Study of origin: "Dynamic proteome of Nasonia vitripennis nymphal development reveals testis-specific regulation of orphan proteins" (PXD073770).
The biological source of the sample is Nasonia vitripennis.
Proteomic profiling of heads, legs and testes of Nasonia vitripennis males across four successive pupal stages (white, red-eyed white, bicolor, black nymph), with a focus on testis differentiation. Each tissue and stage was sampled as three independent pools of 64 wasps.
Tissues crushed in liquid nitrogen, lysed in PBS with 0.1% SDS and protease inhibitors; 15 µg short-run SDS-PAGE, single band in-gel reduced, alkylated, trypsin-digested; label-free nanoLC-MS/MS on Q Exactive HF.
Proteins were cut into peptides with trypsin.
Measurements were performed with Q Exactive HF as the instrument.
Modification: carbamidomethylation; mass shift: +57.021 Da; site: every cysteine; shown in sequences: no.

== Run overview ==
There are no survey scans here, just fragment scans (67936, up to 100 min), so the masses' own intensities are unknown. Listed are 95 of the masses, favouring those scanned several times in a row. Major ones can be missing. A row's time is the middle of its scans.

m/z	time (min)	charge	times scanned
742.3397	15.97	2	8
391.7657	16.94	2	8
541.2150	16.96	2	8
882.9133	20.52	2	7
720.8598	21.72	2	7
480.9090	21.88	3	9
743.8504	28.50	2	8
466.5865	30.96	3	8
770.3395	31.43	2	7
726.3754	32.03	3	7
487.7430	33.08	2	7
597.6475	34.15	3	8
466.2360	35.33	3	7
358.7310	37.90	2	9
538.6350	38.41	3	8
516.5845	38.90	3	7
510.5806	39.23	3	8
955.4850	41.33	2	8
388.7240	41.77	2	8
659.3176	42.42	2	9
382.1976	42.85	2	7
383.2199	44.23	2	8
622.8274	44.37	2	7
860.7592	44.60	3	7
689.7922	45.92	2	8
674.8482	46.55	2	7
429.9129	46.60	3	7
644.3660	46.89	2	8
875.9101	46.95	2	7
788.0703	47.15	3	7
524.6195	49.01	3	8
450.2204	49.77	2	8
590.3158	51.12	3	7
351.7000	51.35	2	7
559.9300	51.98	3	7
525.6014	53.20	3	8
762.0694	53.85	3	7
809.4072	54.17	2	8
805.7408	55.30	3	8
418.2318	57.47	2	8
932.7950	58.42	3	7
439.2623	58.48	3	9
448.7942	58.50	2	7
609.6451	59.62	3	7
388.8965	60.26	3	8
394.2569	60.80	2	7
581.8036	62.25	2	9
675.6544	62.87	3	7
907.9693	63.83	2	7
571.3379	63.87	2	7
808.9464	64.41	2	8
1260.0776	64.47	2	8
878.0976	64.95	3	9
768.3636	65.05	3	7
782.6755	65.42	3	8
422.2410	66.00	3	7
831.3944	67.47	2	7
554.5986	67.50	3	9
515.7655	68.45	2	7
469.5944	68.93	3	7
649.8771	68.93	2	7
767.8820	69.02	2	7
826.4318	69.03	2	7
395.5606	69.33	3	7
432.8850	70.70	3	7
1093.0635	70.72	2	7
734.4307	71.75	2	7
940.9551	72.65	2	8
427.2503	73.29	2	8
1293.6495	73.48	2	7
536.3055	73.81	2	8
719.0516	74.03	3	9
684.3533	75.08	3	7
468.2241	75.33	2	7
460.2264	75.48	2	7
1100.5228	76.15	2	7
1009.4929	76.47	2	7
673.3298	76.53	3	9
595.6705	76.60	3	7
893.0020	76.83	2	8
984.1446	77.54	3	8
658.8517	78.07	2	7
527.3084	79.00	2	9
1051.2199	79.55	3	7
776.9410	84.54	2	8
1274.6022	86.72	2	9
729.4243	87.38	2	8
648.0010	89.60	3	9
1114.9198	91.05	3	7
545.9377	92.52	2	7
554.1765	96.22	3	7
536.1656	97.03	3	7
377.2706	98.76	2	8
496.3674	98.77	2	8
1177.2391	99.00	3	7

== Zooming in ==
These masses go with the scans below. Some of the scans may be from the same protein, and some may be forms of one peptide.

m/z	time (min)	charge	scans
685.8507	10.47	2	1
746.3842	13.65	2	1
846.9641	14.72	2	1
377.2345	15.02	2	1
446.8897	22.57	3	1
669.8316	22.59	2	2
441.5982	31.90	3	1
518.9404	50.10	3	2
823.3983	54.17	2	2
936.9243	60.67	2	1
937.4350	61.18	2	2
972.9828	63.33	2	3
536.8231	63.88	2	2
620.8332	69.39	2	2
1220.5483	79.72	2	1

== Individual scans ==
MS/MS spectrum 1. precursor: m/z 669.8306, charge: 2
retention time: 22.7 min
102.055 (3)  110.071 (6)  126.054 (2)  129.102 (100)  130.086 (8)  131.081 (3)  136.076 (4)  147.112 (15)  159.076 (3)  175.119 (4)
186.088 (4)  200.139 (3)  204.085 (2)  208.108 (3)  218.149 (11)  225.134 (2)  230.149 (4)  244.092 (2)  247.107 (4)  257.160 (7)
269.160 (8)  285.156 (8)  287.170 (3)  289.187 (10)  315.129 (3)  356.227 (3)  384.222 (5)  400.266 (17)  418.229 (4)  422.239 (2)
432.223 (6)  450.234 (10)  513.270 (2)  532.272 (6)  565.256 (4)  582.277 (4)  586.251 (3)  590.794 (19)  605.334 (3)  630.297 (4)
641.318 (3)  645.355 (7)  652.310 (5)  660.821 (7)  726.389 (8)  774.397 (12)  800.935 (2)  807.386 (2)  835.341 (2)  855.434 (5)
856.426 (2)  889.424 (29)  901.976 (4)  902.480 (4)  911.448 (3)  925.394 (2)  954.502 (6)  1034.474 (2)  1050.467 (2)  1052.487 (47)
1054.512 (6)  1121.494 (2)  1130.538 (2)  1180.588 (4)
Possible sequences:
1. GTKYDELNEAAK, probability 0.99
From: Apoptosis-inducing factor 1, mitochondrial (A0A7M7GBC5)
Peak labels:
ion	m/z
imm. E	102.06
y1-H2O	129.10
y1-NH3	130.09
a2	131.08
imm. Y	136.08
y1	147.11
b2	159.08
y2-H2O	200.14
y2	218.15
int TK	230.15
int NE	244.09
b3-H2O	269.16
b3	287.17
y3	289.19
int NEA	315.13
y4	418.23
a4	422.24
b4-H2O	432.22
b4	450.23
y5	532.27
b5	565.26
y10-NH3^2	582.28
y10^2	590.79
y11^2	641.32
y6	645.36
parent-H2O^2	660.82
y7	774.40
b7	807.39
y8	889.42
y9-H2O	1034.47
b9	1050.47
y9	1052.49
y10	1180.59
Likely co-fragmented peptide: AGGVVVEPNDPRK, charge 2, m/z 669.36; its peaks: b3 186.09, b4 285.16, b5 384.22, y3 400.27, y6 726.39, y7 855.43, y8 954.50

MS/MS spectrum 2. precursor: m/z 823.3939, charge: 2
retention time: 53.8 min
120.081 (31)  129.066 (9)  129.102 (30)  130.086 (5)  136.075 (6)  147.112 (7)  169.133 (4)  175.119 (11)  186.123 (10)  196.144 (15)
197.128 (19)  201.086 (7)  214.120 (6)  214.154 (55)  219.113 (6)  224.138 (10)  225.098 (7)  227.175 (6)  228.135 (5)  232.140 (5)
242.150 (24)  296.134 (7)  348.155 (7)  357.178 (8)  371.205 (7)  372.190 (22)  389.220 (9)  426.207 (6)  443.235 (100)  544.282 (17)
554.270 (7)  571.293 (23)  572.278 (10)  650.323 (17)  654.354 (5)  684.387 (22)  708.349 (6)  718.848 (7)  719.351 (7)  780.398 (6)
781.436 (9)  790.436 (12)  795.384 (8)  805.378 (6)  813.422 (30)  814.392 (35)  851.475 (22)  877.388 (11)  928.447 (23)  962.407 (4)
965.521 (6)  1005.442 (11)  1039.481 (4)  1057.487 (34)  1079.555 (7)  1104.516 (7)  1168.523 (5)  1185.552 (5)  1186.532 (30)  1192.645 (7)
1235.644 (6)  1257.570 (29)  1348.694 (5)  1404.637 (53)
Possible sequences:
1. QIFAEEDELQPNGR, probability 0.99
From: long-chain-fatty-acid--CoA ligase (100117877, A0A7M7H4A5)
Peak labels:
ion	m/z
imm. F	120.08
y1	175.12
int AE	201.09
a2	214.15
int FA	219.11
b2-H2O	224.14
y2	232.14
b2	242.15
int FAE	348.16
b3-H2O	371.21
b3-NH3	372.19
b3	389.22
y4-NH3	426.21
y4	443.24
y5-NH3	554.27
y5	571.29
b5-NH3	572.28
y7	813.42
parent-H2O^2	814.39
y8	928.45
b8	962.41
y9-H2O	1039.48
y9	1057.49
y10-H2O	1168.52
b10-H2O	1185.55
y10	1186.53
y11	1257.57
y12	1404.64

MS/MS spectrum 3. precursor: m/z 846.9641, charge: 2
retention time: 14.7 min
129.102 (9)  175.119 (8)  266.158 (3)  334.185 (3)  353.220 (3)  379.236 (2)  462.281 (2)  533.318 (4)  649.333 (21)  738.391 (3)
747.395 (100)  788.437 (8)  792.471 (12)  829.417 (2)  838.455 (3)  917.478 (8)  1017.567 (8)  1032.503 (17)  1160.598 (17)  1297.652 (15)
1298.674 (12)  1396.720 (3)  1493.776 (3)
Possible sequences:
1. AKPVHKDEHSILYR, probability 0.99
From: long-chain-fatty-acid--CoA ligase (100117877, A0A7M7H4A5)
Peak labels:
ion	m/z
y1	175.12
int HK	266.16
int PVH	334.19
b4-NH3	379.24
int KPVH	462.28
b5	533.32
y10^2	649.33
y12-H2O^2	738.39
y12^2	747.40
y6	788.44
y7	917.48
y8	1032.50
y9	1160.60
y10	1297.65
y11	1396.72
y12	1493.78

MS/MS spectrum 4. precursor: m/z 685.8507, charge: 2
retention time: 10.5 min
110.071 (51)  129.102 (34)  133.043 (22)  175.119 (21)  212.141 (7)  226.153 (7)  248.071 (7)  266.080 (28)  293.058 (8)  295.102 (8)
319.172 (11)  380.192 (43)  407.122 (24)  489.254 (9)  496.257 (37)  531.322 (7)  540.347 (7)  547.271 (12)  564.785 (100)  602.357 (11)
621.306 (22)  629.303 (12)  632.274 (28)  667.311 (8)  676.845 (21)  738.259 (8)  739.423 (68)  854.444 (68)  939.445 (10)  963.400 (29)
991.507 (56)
Possible sequences:
1. IEHHDHAVISGR, probability 0.99
From: Apoptosis-inducing factor 1, mitochondrial (A0A7M7GBC5)
Peak labels:
ion	m/z
imm. H	110.07
y1	175.12
y3	319.17
b3	380.19
y9^2	496.26
y5	531.32
y10^2	564.79
y6	602.36
y11^2	629.30
b5	632.27
parent-H2O^2	676.85
y7	739.42
y8	854.44
b8	939.45
y9	991.51

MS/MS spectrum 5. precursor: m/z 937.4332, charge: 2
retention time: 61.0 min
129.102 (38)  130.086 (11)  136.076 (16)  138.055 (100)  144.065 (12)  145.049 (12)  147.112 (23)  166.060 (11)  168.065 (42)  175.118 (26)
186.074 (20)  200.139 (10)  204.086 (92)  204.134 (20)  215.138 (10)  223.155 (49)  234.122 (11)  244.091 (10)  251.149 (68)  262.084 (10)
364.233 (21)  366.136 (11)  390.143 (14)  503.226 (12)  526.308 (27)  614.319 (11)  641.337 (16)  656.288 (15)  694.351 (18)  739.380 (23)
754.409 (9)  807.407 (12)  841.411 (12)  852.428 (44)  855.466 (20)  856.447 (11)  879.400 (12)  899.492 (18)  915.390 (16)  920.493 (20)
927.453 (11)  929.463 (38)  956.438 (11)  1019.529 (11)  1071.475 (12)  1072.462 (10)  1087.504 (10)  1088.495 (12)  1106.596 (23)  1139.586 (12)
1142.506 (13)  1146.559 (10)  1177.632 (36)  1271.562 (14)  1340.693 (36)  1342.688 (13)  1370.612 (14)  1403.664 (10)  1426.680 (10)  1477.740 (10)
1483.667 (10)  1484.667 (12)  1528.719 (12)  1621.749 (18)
Possible sequences:
1. TCQLVENICVYGDSSK with an M+1 precursor, probability 0.90
From: long-chain-fatty-acid--CoA ligase (100117877, A0A7M7H4A5)
Peak labels:
ion	m/z
y1-H2O	129.10
y1-NH3	130.09
imm. Y	136.08
y1	147.11
b2	262.08
b3	390.14
b4	503.23
y6	656.29
y8	915.39
y10	1142.51
y11	1271.56
y12	1370.61

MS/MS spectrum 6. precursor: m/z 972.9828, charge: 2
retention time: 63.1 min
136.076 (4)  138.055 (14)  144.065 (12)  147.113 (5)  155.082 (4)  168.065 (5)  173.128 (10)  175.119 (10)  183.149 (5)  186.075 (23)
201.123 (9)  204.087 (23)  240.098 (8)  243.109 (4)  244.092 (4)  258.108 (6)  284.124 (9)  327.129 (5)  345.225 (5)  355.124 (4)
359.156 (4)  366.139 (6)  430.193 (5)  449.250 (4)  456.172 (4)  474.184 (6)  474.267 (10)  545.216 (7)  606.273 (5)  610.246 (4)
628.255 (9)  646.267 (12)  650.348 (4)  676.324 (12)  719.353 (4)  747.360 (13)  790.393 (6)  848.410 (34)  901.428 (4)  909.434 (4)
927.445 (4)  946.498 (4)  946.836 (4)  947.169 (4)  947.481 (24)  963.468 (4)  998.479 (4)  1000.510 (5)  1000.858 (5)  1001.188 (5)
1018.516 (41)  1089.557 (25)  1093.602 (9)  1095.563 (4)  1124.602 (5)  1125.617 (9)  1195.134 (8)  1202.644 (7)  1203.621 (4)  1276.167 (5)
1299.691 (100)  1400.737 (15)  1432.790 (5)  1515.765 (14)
Possible sequences:
1. ATEQDTPLAAVTASDEGIR, probability 0.99
From: Apoptosis-inducing factor 1, mitochondrial (A0A7M7GBC5)
Peak labels:
ion	m/z
b2-H2O	155.08
int VT-CO	173.13
y1	175.12
int VT	201.12
int EQ-H2O	240.10
int QD	244.09
int EQ	258.11
b3-H2O	284.12
y3	345.23
int TEQ	359.16
b4	430.19
int TEQD	474.18
y4	474.27
b5	545.22
b6-H2O	628.26
b6	646.27
y13^2	650.35
y6	676.32
y7	747.36
y8	848.41
b9-H2O	909.43
b9	927.45
y9	947.48
b10	998.48
y10-H2O	1000.51
y10	1018.52
y11	1089.56
y12	1202.64
y13	1299.69
y14	1400.74
y15	1515.77

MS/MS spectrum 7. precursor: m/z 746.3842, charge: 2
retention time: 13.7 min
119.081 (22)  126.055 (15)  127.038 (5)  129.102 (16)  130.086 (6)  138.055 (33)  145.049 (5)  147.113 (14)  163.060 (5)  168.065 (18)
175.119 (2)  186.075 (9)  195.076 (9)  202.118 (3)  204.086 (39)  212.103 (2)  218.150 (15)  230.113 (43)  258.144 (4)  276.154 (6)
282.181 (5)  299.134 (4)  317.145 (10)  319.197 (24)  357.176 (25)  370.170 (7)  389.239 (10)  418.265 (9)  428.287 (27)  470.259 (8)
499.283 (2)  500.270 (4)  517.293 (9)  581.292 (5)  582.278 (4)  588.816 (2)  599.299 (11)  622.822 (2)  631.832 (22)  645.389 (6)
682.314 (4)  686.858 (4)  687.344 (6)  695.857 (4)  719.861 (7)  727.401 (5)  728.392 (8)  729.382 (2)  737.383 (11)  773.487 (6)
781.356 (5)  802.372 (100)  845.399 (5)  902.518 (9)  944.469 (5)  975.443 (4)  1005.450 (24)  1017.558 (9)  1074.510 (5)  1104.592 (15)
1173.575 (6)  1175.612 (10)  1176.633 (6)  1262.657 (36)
Possible sequences:
1. TQSASDEKQVVTAK, probability 0.99
From: Apoptosis-inducing factor 1, mitochondrial (A0A7M7GBC5)
Peak labels:
ion	m/z
y1-H2O	129.10
y1-NH3	130.09
y1	147.11
a2	202.12
b2-H2O	212.10
y2	218.15
b2	230.11
b3-H2O	299.13
b3	317.15
y3	319.20
b4-H2O	370.17
y4	418.27
y12-H2O^2	622.82
y12^2	631.83
y6	645.39
y13-H2O^2	686.86
y13-NH3^2	687.34
y13^2	695.86
parent-H2O^2	737.38
y7	773.49
b9	975.44
y9	1017.56
b10	1074.51
y10	1104.59
b11	1173.58
y11	1175.61
y12	1262.66

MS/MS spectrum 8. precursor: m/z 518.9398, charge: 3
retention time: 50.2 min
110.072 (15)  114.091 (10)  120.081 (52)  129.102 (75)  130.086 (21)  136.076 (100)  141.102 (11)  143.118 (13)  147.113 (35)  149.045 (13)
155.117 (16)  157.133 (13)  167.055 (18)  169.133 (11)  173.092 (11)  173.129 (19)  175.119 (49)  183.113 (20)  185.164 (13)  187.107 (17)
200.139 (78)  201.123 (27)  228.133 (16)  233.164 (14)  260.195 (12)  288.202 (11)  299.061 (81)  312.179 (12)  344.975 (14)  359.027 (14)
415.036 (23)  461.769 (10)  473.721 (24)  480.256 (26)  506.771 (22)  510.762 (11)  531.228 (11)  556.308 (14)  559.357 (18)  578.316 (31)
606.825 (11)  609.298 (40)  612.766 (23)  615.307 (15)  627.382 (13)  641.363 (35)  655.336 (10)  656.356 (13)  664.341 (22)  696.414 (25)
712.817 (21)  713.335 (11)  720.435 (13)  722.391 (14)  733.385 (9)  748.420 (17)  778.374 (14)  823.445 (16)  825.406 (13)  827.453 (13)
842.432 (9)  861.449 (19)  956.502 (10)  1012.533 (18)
Possible sequences:
1. NIDSIGQMHATLVR, probability 0.99
From: long-chain-fatty-acid--CoA ligase (100117877, A0A7M7H4A5)
Peak labels:
ion	m/z
imm. H	110.07
y1	175.12
a2	200.14
b2	228.13
y9^2	506.77
y5	559.36
y11^2	606.83
y12-H2O^2	655.34
y12^2	664.34
y6	696.41
y7	827.45
y9	1012.53

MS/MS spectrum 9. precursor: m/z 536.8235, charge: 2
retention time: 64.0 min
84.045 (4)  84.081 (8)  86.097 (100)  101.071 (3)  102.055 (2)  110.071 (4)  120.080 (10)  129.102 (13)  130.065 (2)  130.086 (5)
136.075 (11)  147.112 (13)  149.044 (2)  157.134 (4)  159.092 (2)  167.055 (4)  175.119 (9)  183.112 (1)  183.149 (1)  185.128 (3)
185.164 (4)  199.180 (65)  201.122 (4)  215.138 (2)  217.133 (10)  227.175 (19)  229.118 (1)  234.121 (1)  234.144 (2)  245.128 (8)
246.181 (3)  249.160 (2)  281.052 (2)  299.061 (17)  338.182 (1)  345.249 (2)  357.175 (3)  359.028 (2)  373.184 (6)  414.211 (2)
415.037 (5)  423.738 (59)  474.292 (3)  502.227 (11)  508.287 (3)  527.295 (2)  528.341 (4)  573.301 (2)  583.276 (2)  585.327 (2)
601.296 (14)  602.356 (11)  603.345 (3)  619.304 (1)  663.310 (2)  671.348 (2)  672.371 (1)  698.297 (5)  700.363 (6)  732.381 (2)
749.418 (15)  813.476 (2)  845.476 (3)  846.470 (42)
Possible sequences:
1. IIPFQEVVK, probability 0.99
From: long-chain-fatty-acid--CoA ligase (100117877, A0A7M7H4A5)
Peak labels:
ion	m/z
imm. E-H2O	84.05
imm. K-NH3	84.08
imm. L/I	86.10
imm. Q	101.07
imm. E	102.06
imm. F	120.08
y1-H2O	129.10
y1-NH3	130.09
y1	147.11
a2	199.18
int EV-CO	201.12
int PF-CO	217.13
b2	227.18
int EV	229.12
int PF	245.13
y2	246.18
y3	345.25
int QEV	357.18
int PFQ	373.18
y7^2	423.74
y4	474.29
int PFQE	502.23
y5-NH3	585.33
int PFQEV	601.30
int PFQEVV	700.36
y6	749.42
y7	846.47

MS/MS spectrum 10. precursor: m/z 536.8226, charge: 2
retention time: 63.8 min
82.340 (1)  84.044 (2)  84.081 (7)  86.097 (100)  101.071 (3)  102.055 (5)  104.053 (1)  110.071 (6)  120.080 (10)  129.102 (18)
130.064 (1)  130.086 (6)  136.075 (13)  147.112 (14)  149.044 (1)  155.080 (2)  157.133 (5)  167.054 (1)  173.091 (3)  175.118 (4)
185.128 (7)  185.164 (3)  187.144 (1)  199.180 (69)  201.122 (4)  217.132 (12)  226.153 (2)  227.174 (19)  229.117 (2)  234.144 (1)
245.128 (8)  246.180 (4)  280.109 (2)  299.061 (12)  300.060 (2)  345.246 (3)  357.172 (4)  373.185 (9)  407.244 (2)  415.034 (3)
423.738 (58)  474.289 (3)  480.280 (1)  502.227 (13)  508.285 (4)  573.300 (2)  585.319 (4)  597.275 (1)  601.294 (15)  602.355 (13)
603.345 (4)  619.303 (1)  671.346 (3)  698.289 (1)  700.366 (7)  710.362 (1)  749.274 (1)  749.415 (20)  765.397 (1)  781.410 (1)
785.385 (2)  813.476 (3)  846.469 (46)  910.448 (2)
Same precursor as scan 9 and at about the same time. The peaks in common include that scan's b2, y1, y2, y3, y4, y6, y7 and y7^2.
Possible sequences:
1. IIPFQEVVK, probability 0.99
From: long-chain-fatty-acid--CoA ligase (100117877, A0A7M7H4A5)
Peak labels:
ion	m/z
imm. E-H2O	84.04
imm. K-NH3	84.08
imm. L/I	86.10
imm. Q	101.07
imm. E	102.06
imm. F	120.08
y1-H2O	129.10
y1-NH3	130.09
y1	147.11
a2	199.18
int EV-CO	201.12
int PF-CO	217.13
b2	227.17
int EV	229.12
int PF	245.13
y2	246.18
y3	345.25
int QEV	357.17
int PFQ	373.19
y7^2	423.74
y4	474.29
y8^2	480.28
int PFQE	502.23
y5-NH3	585.32
int PFQEV	601.29
int PFQEVV	700.37
y6	749.42
y7	846.47

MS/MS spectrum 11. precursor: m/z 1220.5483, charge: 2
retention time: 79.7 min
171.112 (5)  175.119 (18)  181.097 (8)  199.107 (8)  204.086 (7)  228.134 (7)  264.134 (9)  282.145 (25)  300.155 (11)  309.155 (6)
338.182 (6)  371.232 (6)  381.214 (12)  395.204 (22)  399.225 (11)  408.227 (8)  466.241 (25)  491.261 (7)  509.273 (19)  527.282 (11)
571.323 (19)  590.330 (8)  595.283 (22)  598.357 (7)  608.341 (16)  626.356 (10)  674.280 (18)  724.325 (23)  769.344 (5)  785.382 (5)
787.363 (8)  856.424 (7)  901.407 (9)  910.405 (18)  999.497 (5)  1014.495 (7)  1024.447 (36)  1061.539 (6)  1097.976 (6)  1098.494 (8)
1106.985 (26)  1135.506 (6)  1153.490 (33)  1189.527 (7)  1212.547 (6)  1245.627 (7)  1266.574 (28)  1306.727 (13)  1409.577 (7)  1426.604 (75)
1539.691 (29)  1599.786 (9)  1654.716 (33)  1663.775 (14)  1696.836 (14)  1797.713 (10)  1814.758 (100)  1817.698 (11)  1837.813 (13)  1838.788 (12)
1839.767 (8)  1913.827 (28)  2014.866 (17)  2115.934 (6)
Possible sequences:
1. VGAPTTVCDICLENWEEAGYR, probability 0.99
From: long-chain-fatty-acid--CoA ligase (100117877, A0A7M7H4A5)
Peak labels:
ion	m/z
int PT-CO	171.11
y1	175.12
int PT-H2O	181.10
int PT	199.11
b3	228.13
int PTT-H2O	282.15
int PTT	300.16
y2	338.18
y3	395.20
int PTTV	399.23
b5-H2O	408.23
y4	466.24
b6-H2O	509.27
b6	527.28
y5	595.28
a7	598.36
b7-H2O	608.34
b7	626.36
int PTTVCD	674.28
y6	724.33
b9	901.41
y7	910.41
b10	1014.50
y8	1024.45
y18-H2O^2	1097.98
y18^2	1106.99
y9	1153.49
y10	1266.57
y11-NH3	1409.58
y11	1426.60
y12	1539.69
y13	1654.72
y14-NH3	1797.71
y14	1814.76
y15	1913.83
y16	2014.87

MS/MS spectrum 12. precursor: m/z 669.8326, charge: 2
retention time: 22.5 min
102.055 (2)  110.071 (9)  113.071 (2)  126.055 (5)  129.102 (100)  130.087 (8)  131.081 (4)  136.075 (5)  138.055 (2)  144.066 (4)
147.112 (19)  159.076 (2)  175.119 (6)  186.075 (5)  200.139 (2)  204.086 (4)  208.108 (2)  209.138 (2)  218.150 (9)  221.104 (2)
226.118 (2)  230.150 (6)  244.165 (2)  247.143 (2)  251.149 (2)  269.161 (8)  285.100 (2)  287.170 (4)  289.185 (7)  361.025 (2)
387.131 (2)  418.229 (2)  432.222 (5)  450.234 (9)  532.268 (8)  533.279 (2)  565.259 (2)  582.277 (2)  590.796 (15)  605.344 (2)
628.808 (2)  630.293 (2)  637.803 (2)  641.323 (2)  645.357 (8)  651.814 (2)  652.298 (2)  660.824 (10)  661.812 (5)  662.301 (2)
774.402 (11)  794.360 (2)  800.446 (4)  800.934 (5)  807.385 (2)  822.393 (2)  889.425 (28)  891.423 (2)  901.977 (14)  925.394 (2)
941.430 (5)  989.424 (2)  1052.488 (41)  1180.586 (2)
Same precursor as scan 1 and at about the same time. Shared peaks include that scan's y5, y6, y7, y8, y9, y10, y10^2 and y11^2.
Possible sequences:
1. GTKYDELNEAAK, probability 0.99
From: Apoptosis-inducing factor 1, mitochondrial (A0A7M7GBC5)
Peak labels:
ion	m/z
imm. E	102.06
y1-H2O	129.10
y1-NH3	130.09
a2	131.08
imm. Y	136.08
y1	147.11
b2	159.08
y2-H2O	200.14
y2	218.15
int TK	230.15
b3-H2O	269.16
b3	287.17
y3	289.19
y4	418.23
b4-H2O	432.22
b4	450.23
y5	532.27
b5	565.26
y10-NH3^2	582.28
y10^2	590.80
y11^2	641.32
y6	645.36
parent-H2O^2	660.82
y7	774.40
b7	807.39
y8	889.43
y9	1052.49
y10	1180.59

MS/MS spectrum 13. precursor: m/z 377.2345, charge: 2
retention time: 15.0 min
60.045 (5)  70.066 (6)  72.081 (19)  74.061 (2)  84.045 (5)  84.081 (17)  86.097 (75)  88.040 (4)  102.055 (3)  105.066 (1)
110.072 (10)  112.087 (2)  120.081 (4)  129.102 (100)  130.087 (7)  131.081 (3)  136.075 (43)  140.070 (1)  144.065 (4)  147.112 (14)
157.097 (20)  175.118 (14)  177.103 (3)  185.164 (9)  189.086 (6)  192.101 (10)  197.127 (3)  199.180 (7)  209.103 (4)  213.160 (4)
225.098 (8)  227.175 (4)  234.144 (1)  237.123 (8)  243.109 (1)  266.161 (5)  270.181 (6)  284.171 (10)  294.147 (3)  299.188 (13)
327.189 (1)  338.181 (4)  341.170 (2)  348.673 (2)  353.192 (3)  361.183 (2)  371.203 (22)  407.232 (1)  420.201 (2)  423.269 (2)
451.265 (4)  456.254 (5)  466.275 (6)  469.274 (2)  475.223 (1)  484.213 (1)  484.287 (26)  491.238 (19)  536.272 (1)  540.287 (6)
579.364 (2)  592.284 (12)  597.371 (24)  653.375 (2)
Possible sequences:
1. GVILSHK, probability 0.99
From: long-chain-fatty-acid--CoA ligase (100117877, A0A7M7H4A5)
Peak labels:
ion	m/z
imm. S	60.05
imm. V	72.08
imm. K-NH3	84.08
imm. L/I	86.10
imm. H	110.07
a2	129.10
y1-NH3	130.09
y1	147.11
b2	157.10
int VI-CO	185.16
int IL-CO	199.18
int VI	213.16
int SH	225.10
int IL	227.18
y2-H2O	266.16
b3	270.18
y2	284.17
y5^2	299.19
int LSH	338.18
y3-H2O	353.19
y3	371.20
int ILSH	451.27
y4-H2O	466.28
y4	484.29
y5-H2O	579.36
y5	597.37

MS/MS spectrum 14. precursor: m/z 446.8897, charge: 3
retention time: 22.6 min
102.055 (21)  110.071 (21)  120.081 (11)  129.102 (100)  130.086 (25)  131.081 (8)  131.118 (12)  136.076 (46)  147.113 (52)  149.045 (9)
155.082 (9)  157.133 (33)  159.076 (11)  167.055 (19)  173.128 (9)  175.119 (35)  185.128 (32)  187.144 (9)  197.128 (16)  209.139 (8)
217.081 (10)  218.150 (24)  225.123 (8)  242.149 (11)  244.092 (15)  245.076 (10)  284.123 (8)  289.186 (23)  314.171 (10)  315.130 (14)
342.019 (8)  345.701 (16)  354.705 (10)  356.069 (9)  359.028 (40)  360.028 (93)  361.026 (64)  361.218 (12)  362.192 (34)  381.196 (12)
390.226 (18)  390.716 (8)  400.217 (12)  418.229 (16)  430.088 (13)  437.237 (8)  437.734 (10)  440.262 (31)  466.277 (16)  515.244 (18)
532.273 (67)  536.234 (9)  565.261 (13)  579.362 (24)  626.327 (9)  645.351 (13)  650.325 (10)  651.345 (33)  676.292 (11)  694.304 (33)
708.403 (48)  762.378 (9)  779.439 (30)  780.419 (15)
The same neutral mass as scan 1, at another charge and at about the same time. Shared peaks include scan 1's b2, b5, y1, y2, y3, y4, y5 and y6.
Possible sequences:
1. GTKYDELNEAAK, probability 0.99
From: Apoptosis-inducing factor 1, mitochondrial (A0A7M7GBC5)
Peak labels:
ion	m/z
imm. E	102.06
y1-H2O	129.10
y1-NH3	130.09
a2	131.08
imm. Y	136.08
y1	147.11
b2	159.08
y2	218.15
y3	289.19
int NEA	315.13
y4-H2O	400.22
y4	418.23
y5-NH3	515.24
y5	532.27
int KYDE	536.23
b5	565.26
y6	645.35
b6-H2O	676.29
b6	694.30

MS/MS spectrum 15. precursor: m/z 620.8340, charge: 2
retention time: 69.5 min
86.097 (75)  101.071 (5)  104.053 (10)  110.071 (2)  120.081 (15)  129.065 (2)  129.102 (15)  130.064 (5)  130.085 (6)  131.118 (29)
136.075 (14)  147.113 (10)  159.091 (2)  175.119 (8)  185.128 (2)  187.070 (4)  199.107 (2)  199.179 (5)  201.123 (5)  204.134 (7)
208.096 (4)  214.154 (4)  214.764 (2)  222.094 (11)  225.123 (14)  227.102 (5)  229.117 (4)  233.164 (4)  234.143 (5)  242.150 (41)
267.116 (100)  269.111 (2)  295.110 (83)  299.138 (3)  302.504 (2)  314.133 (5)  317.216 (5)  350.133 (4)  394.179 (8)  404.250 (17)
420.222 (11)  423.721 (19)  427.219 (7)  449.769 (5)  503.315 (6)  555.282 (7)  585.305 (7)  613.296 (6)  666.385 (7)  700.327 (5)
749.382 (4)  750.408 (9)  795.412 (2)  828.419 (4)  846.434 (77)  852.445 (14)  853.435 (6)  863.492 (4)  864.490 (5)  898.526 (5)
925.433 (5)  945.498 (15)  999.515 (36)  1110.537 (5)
Possible sequences:
1. LQFGEYVSLGK, probability 0.99
From: long-chain-fatty-acid--CoA ligase (100117877, A0A7M7H4A5)
Peak labels:
ion	m/z
imm. L/I	86.10
imm. Q	101.07
imm. F	120.08
y1-H2O	129.10
y1-NH3	130.09
imm. Y	136.08
y1	147.11
y2	204.13
a2	214.15
b2-NH3	225.12
b2	242.15
y3	317.22
int GEY	350.13
y4	404.25
y5	503.32
y10-H2O^2	555.28
y6	666.39
y8	852.45
y9	999.52
y10-NH3	1110.54
Likely co-fragmented peptide: MYVPESLWSK, charge 2, m/z 620.31; its peaks: y2 234.14, b2 295.11, b3 394.18, y3 420.22, y6 749.38, y7 846.43, y8 945.50

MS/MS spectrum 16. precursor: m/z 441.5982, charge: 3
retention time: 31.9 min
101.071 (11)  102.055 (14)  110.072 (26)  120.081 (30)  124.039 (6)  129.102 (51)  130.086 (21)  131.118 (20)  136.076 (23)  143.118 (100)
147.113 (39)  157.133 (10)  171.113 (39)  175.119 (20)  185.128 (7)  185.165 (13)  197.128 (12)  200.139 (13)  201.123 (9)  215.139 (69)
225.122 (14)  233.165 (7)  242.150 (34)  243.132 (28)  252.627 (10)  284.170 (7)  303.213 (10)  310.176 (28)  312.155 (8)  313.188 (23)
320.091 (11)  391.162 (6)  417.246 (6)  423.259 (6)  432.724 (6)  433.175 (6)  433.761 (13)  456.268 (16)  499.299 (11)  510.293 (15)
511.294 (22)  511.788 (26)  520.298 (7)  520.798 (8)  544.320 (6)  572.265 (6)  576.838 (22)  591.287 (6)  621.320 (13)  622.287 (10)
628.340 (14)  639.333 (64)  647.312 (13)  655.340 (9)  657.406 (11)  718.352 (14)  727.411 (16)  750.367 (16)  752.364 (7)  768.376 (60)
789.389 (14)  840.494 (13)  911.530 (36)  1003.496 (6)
Possible sequences:
1. AVLQALVEHSKK, probability 0.99
From: long-chain-fatty-acid--CoA ligase (100117877, A0A7M7H4A5)
Peak labels:
ion	m/z
imm. Q	101.07
imm. E	102.06
imm. H	110.07
y1-H2O	129.10
y1-NH3	130.09
a2	143.12
y1	147.11
b2	171.11
int LQA	313.19
y8^2	456.27
y4	499.30
y9-H2O^2	511.29
y9-NH3^2	511.79
y9^2	520.30
y9^2 13C	520.80
y10^2	576.84
y5	628.34
y6	727.41
y7	840.49
y8	911.53
Likely co-fragmented peptide: IGM(ox)DVAASEFHK, charge 3, m/z 440.88; its peaks: y2 284.17, b4 433.18, y5 647.31, y6 718.35, y7 789.39

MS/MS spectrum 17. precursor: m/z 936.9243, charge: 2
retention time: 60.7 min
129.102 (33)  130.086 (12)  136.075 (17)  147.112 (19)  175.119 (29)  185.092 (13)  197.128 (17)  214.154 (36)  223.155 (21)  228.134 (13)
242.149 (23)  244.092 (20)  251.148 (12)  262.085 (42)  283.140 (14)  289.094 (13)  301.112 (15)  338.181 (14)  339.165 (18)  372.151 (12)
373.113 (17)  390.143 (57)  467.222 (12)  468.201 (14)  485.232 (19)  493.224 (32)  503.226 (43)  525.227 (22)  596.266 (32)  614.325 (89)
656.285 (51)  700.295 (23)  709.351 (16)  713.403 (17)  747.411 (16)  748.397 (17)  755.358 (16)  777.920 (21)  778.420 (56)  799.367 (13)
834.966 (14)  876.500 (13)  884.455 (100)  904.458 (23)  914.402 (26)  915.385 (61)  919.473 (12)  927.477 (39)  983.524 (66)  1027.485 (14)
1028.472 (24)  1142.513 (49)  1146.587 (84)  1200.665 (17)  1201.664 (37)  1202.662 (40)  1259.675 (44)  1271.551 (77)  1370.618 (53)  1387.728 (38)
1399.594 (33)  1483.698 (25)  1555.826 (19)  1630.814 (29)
Possible sequences:
1. TCQLVENICVYGDSSK, probability 0.99
From: long-chain-fatty-acid--CoA ligase (100117877, A0A7M7H4A5)
Peak labels:
ion	m/z
y1-H2O	129.10
y1-NH3	130.09
imm. Y	136.08
y1	147.11
b2	262.09
b3-NH3	373.11
b3	390.14
y5	493.22
b4	503.23
y6	656.29
y7	755.36
y8	915.39
y9	1028.47
y10	1142.51
y11	1271.55
y12	1370.62
y13	1483.70
Likely co-fragmented peptide: QINEGALYVGNVPENVR, charge 2, m/z 936.48; its peaks: y1 175.12, b2 242.15, b4 485.23, y5 614.33, y8 884.46, y9 983.52, y10 1146.59, y11 1259.68, y13 1387.73, y15 1630.81

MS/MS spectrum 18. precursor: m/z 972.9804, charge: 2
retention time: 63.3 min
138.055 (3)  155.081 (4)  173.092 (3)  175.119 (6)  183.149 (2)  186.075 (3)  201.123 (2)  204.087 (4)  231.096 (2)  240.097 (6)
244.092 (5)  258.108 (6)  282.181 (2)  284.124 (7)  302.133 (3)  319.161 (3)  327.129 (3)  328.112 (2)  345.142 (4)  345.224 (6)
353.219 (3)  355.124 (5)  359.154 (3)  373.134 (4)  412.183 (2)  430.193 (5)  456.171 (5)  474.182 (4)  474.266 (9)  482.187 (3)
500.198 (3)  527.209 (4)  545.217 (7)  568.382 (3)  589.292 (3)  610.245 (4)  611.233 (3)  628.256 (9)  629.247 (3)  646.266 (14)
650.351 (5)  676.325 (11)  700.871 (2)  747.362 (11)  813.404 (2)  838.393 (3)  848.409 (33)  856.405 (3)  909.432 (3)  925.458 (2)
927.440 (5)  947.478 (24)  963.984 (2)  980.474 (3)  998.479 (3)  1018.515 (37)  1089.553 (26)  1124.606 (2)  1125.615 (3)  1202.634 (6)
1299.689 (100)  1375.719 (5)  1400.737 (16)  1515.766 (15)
Same precursor as scan 6 and at about the same time. Shared peaks include that scan's y9, y10, y11, y12, y13, y13^2, y14 and y15.
Possible sequences:
1. ATEQDTPLAAVTASDEGIR, probability 0.99
From: Apoptosis-inducing factor 1, mitochondrial (A0A7M7GBC5)
Peak labels:
ion	m/z
b2-H2O	155.08
b2	173.09
y1	175.12
int VT	201.12
int TE	231.10
int EQ-H2O	240.10
int QD	244.09
int EQ	258.11
int PLA	282.18
b3-H2O	284.12
b3	302.13
int QDT-H2O	327.13
int QDT	345.14
y3	345.22
int PLAA	353.22
int EQD-H2O	355.12
int TEQ	359.15
int EQD	373.13
b4-H2O	412.18
b4	430.19
int TEQD	474.18
y4	474.27
b5-H2O	527.21
b5	545.22
y5	589.29
b6-H2O	628.26
b6-NH3	629.25
b6	646.27
y13^2	650.35
y6	676.33
y14^2	700.87
y7	747.36
y16-H2O^2	813.40
b8-H2O	838.39
y8	848.41
b8	856.41
b9-H2O	909.43
b9	927.44
y9	947.48
b10-H2O	980.47
b10	998.48
y10	1018.52
y11	1089.55
y12	1202.63
y13	1299.69
y14	1400.74
y15	1515.77

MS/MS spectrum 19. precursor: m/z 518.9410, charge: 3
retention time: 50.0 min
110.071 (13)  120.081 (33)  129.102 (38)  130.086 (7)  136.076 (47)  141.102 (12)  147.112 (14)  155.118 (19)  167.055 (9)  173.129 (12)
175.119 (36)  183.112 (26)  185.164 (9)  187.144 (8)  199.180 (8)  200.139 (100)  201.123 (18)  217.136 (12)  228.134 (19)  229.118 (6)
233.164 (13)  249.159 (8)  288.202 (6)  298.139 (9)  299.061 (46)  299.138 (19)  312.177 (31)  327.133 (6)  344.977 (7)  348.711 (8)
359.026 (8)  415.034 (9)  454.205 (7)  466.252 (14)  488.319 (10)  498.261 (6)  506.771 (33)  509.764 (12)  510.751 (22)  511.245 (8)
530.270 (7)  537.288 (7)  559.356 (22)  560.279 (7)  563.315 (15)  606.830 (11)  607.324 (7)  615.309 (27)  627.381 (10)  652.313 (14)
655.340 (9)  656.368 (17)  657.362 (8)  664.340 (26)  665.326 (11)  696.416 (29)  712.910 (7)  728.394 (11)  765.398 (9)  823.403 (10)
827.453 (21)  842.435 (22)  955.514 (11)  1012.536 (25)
Same precursor as scan 8 and at about the same time. Shared peaks include scan 8's y1, y5, y6, y7, y9, y9^2, y11^2 and y12^2.
Possible sequences:
1. NIDSIGQMHATLVR, probability 0.99
From: long-chain-fatty-acid--CoA ligase (100117877, A0A7M7H4A5)
Peak labels:
ion	m/z
imm. H	110.07
y1	175.12
a2	200.14
b2	228.13
y6^2	348.71
y4	488.32
y9-NH3^2	498.26
y9^2	506.77
y5	559.36
y10^2	563.32
y11^2	606.83
y12-H2O^2	655.34
y12^2	664.34
y6	696.42
y7	827.45
y8	955.51
y9	1012.54

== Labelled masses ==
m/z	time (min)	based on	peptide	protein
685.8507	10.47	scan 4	IEHHDHAVISGR	Apoptosis-inducing factor 1, mitochondrial (A0A7M7GBC5)
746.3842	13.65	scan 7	TQSASDEKQVVTAK	Apoptosis-inducing factor 1, mitochondrial (A0A7M7GBC5)
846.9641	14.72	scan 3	AKPVHKDEHSILYR	long-chain-fatty-acid--CoA ligase (A0A7M7H4A5)
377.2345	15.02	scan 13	GVILSHK	long-chain-fatty-acid--CoA ligase (A0A7M7H4A5)
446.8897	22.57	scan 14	GTKYDELNEAAK	Apoptosis-inducing factor 1, mitochondrial (A0A7M7GBC5)
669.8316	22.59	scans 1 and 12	GTKYDELNEAAK	Apoptosis-inducing factor 1, mitochondrial (A0A7M7GBC5)
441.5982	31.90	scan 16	AVLQALVEHSKK	long-chain-fatty-acid--CoA ligase (A0A7M7H4A5)
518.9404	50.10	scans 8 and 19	NIDSIGQMHATLVR	long-chain-fatty-acid--CoA ligase (A0A7M7H4A5)
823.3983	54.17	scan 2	QIFAEEDELQPNGR	long-chain-fatty-acid--CoA ligase (A0A7M7H4A5)
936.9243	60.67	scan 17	TCQLVENICVYGDSSK	long-chain-fatty-acid--CoA ligase (A0A7M7H4A5)
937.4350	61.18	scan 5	TCQLVENICVYGDSSK with an M+1 precursor	long-chain-fatty-acid--CoA ligase (A0A7M7H4A5)
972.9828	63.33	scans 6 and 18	ATEQDTPLAAVTASDEGIR	Apoptosis-inducing factor 1, mitochondrial (A0A7M7GBC5)
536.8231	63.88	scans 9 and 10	IIPFQEVVK	long-chain-fatty-acid--CoA ligase (A0A7M7H4A5)
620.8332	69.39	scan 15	LQFGEYVSLGK	long-chain-fatty-acid--CoA ligase (A0A7M7H4A5)
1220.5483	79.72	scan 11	VGAPTTVCDICLENWEEAGYR	long-chain-fatty-acid--CoA ligase (A0A7M7H4A5)

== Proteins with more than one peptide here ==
- Scans 1, 4, 6, 7, 12, 14 and 18: 4 peptides of Apoptosis-inducing factor 1, mitochondrial (A0A7M7GBC5). These scans cover residues 532-543, 591-609, 627-640 and 694-705 of its 712 residues.
- Scans 2, 3, 5, 8, 9, 10, 11, 13, 15, 16, 17 and 19: 9 peptides of long-chain-fatty-acid--CoA ligase (100117877, A0A7M7H4A5). These scans cover residues 54-81, 108-121, 253-261, 293-299, 493-513, 581-591, 598-613 and 653-664 of its 715 residues.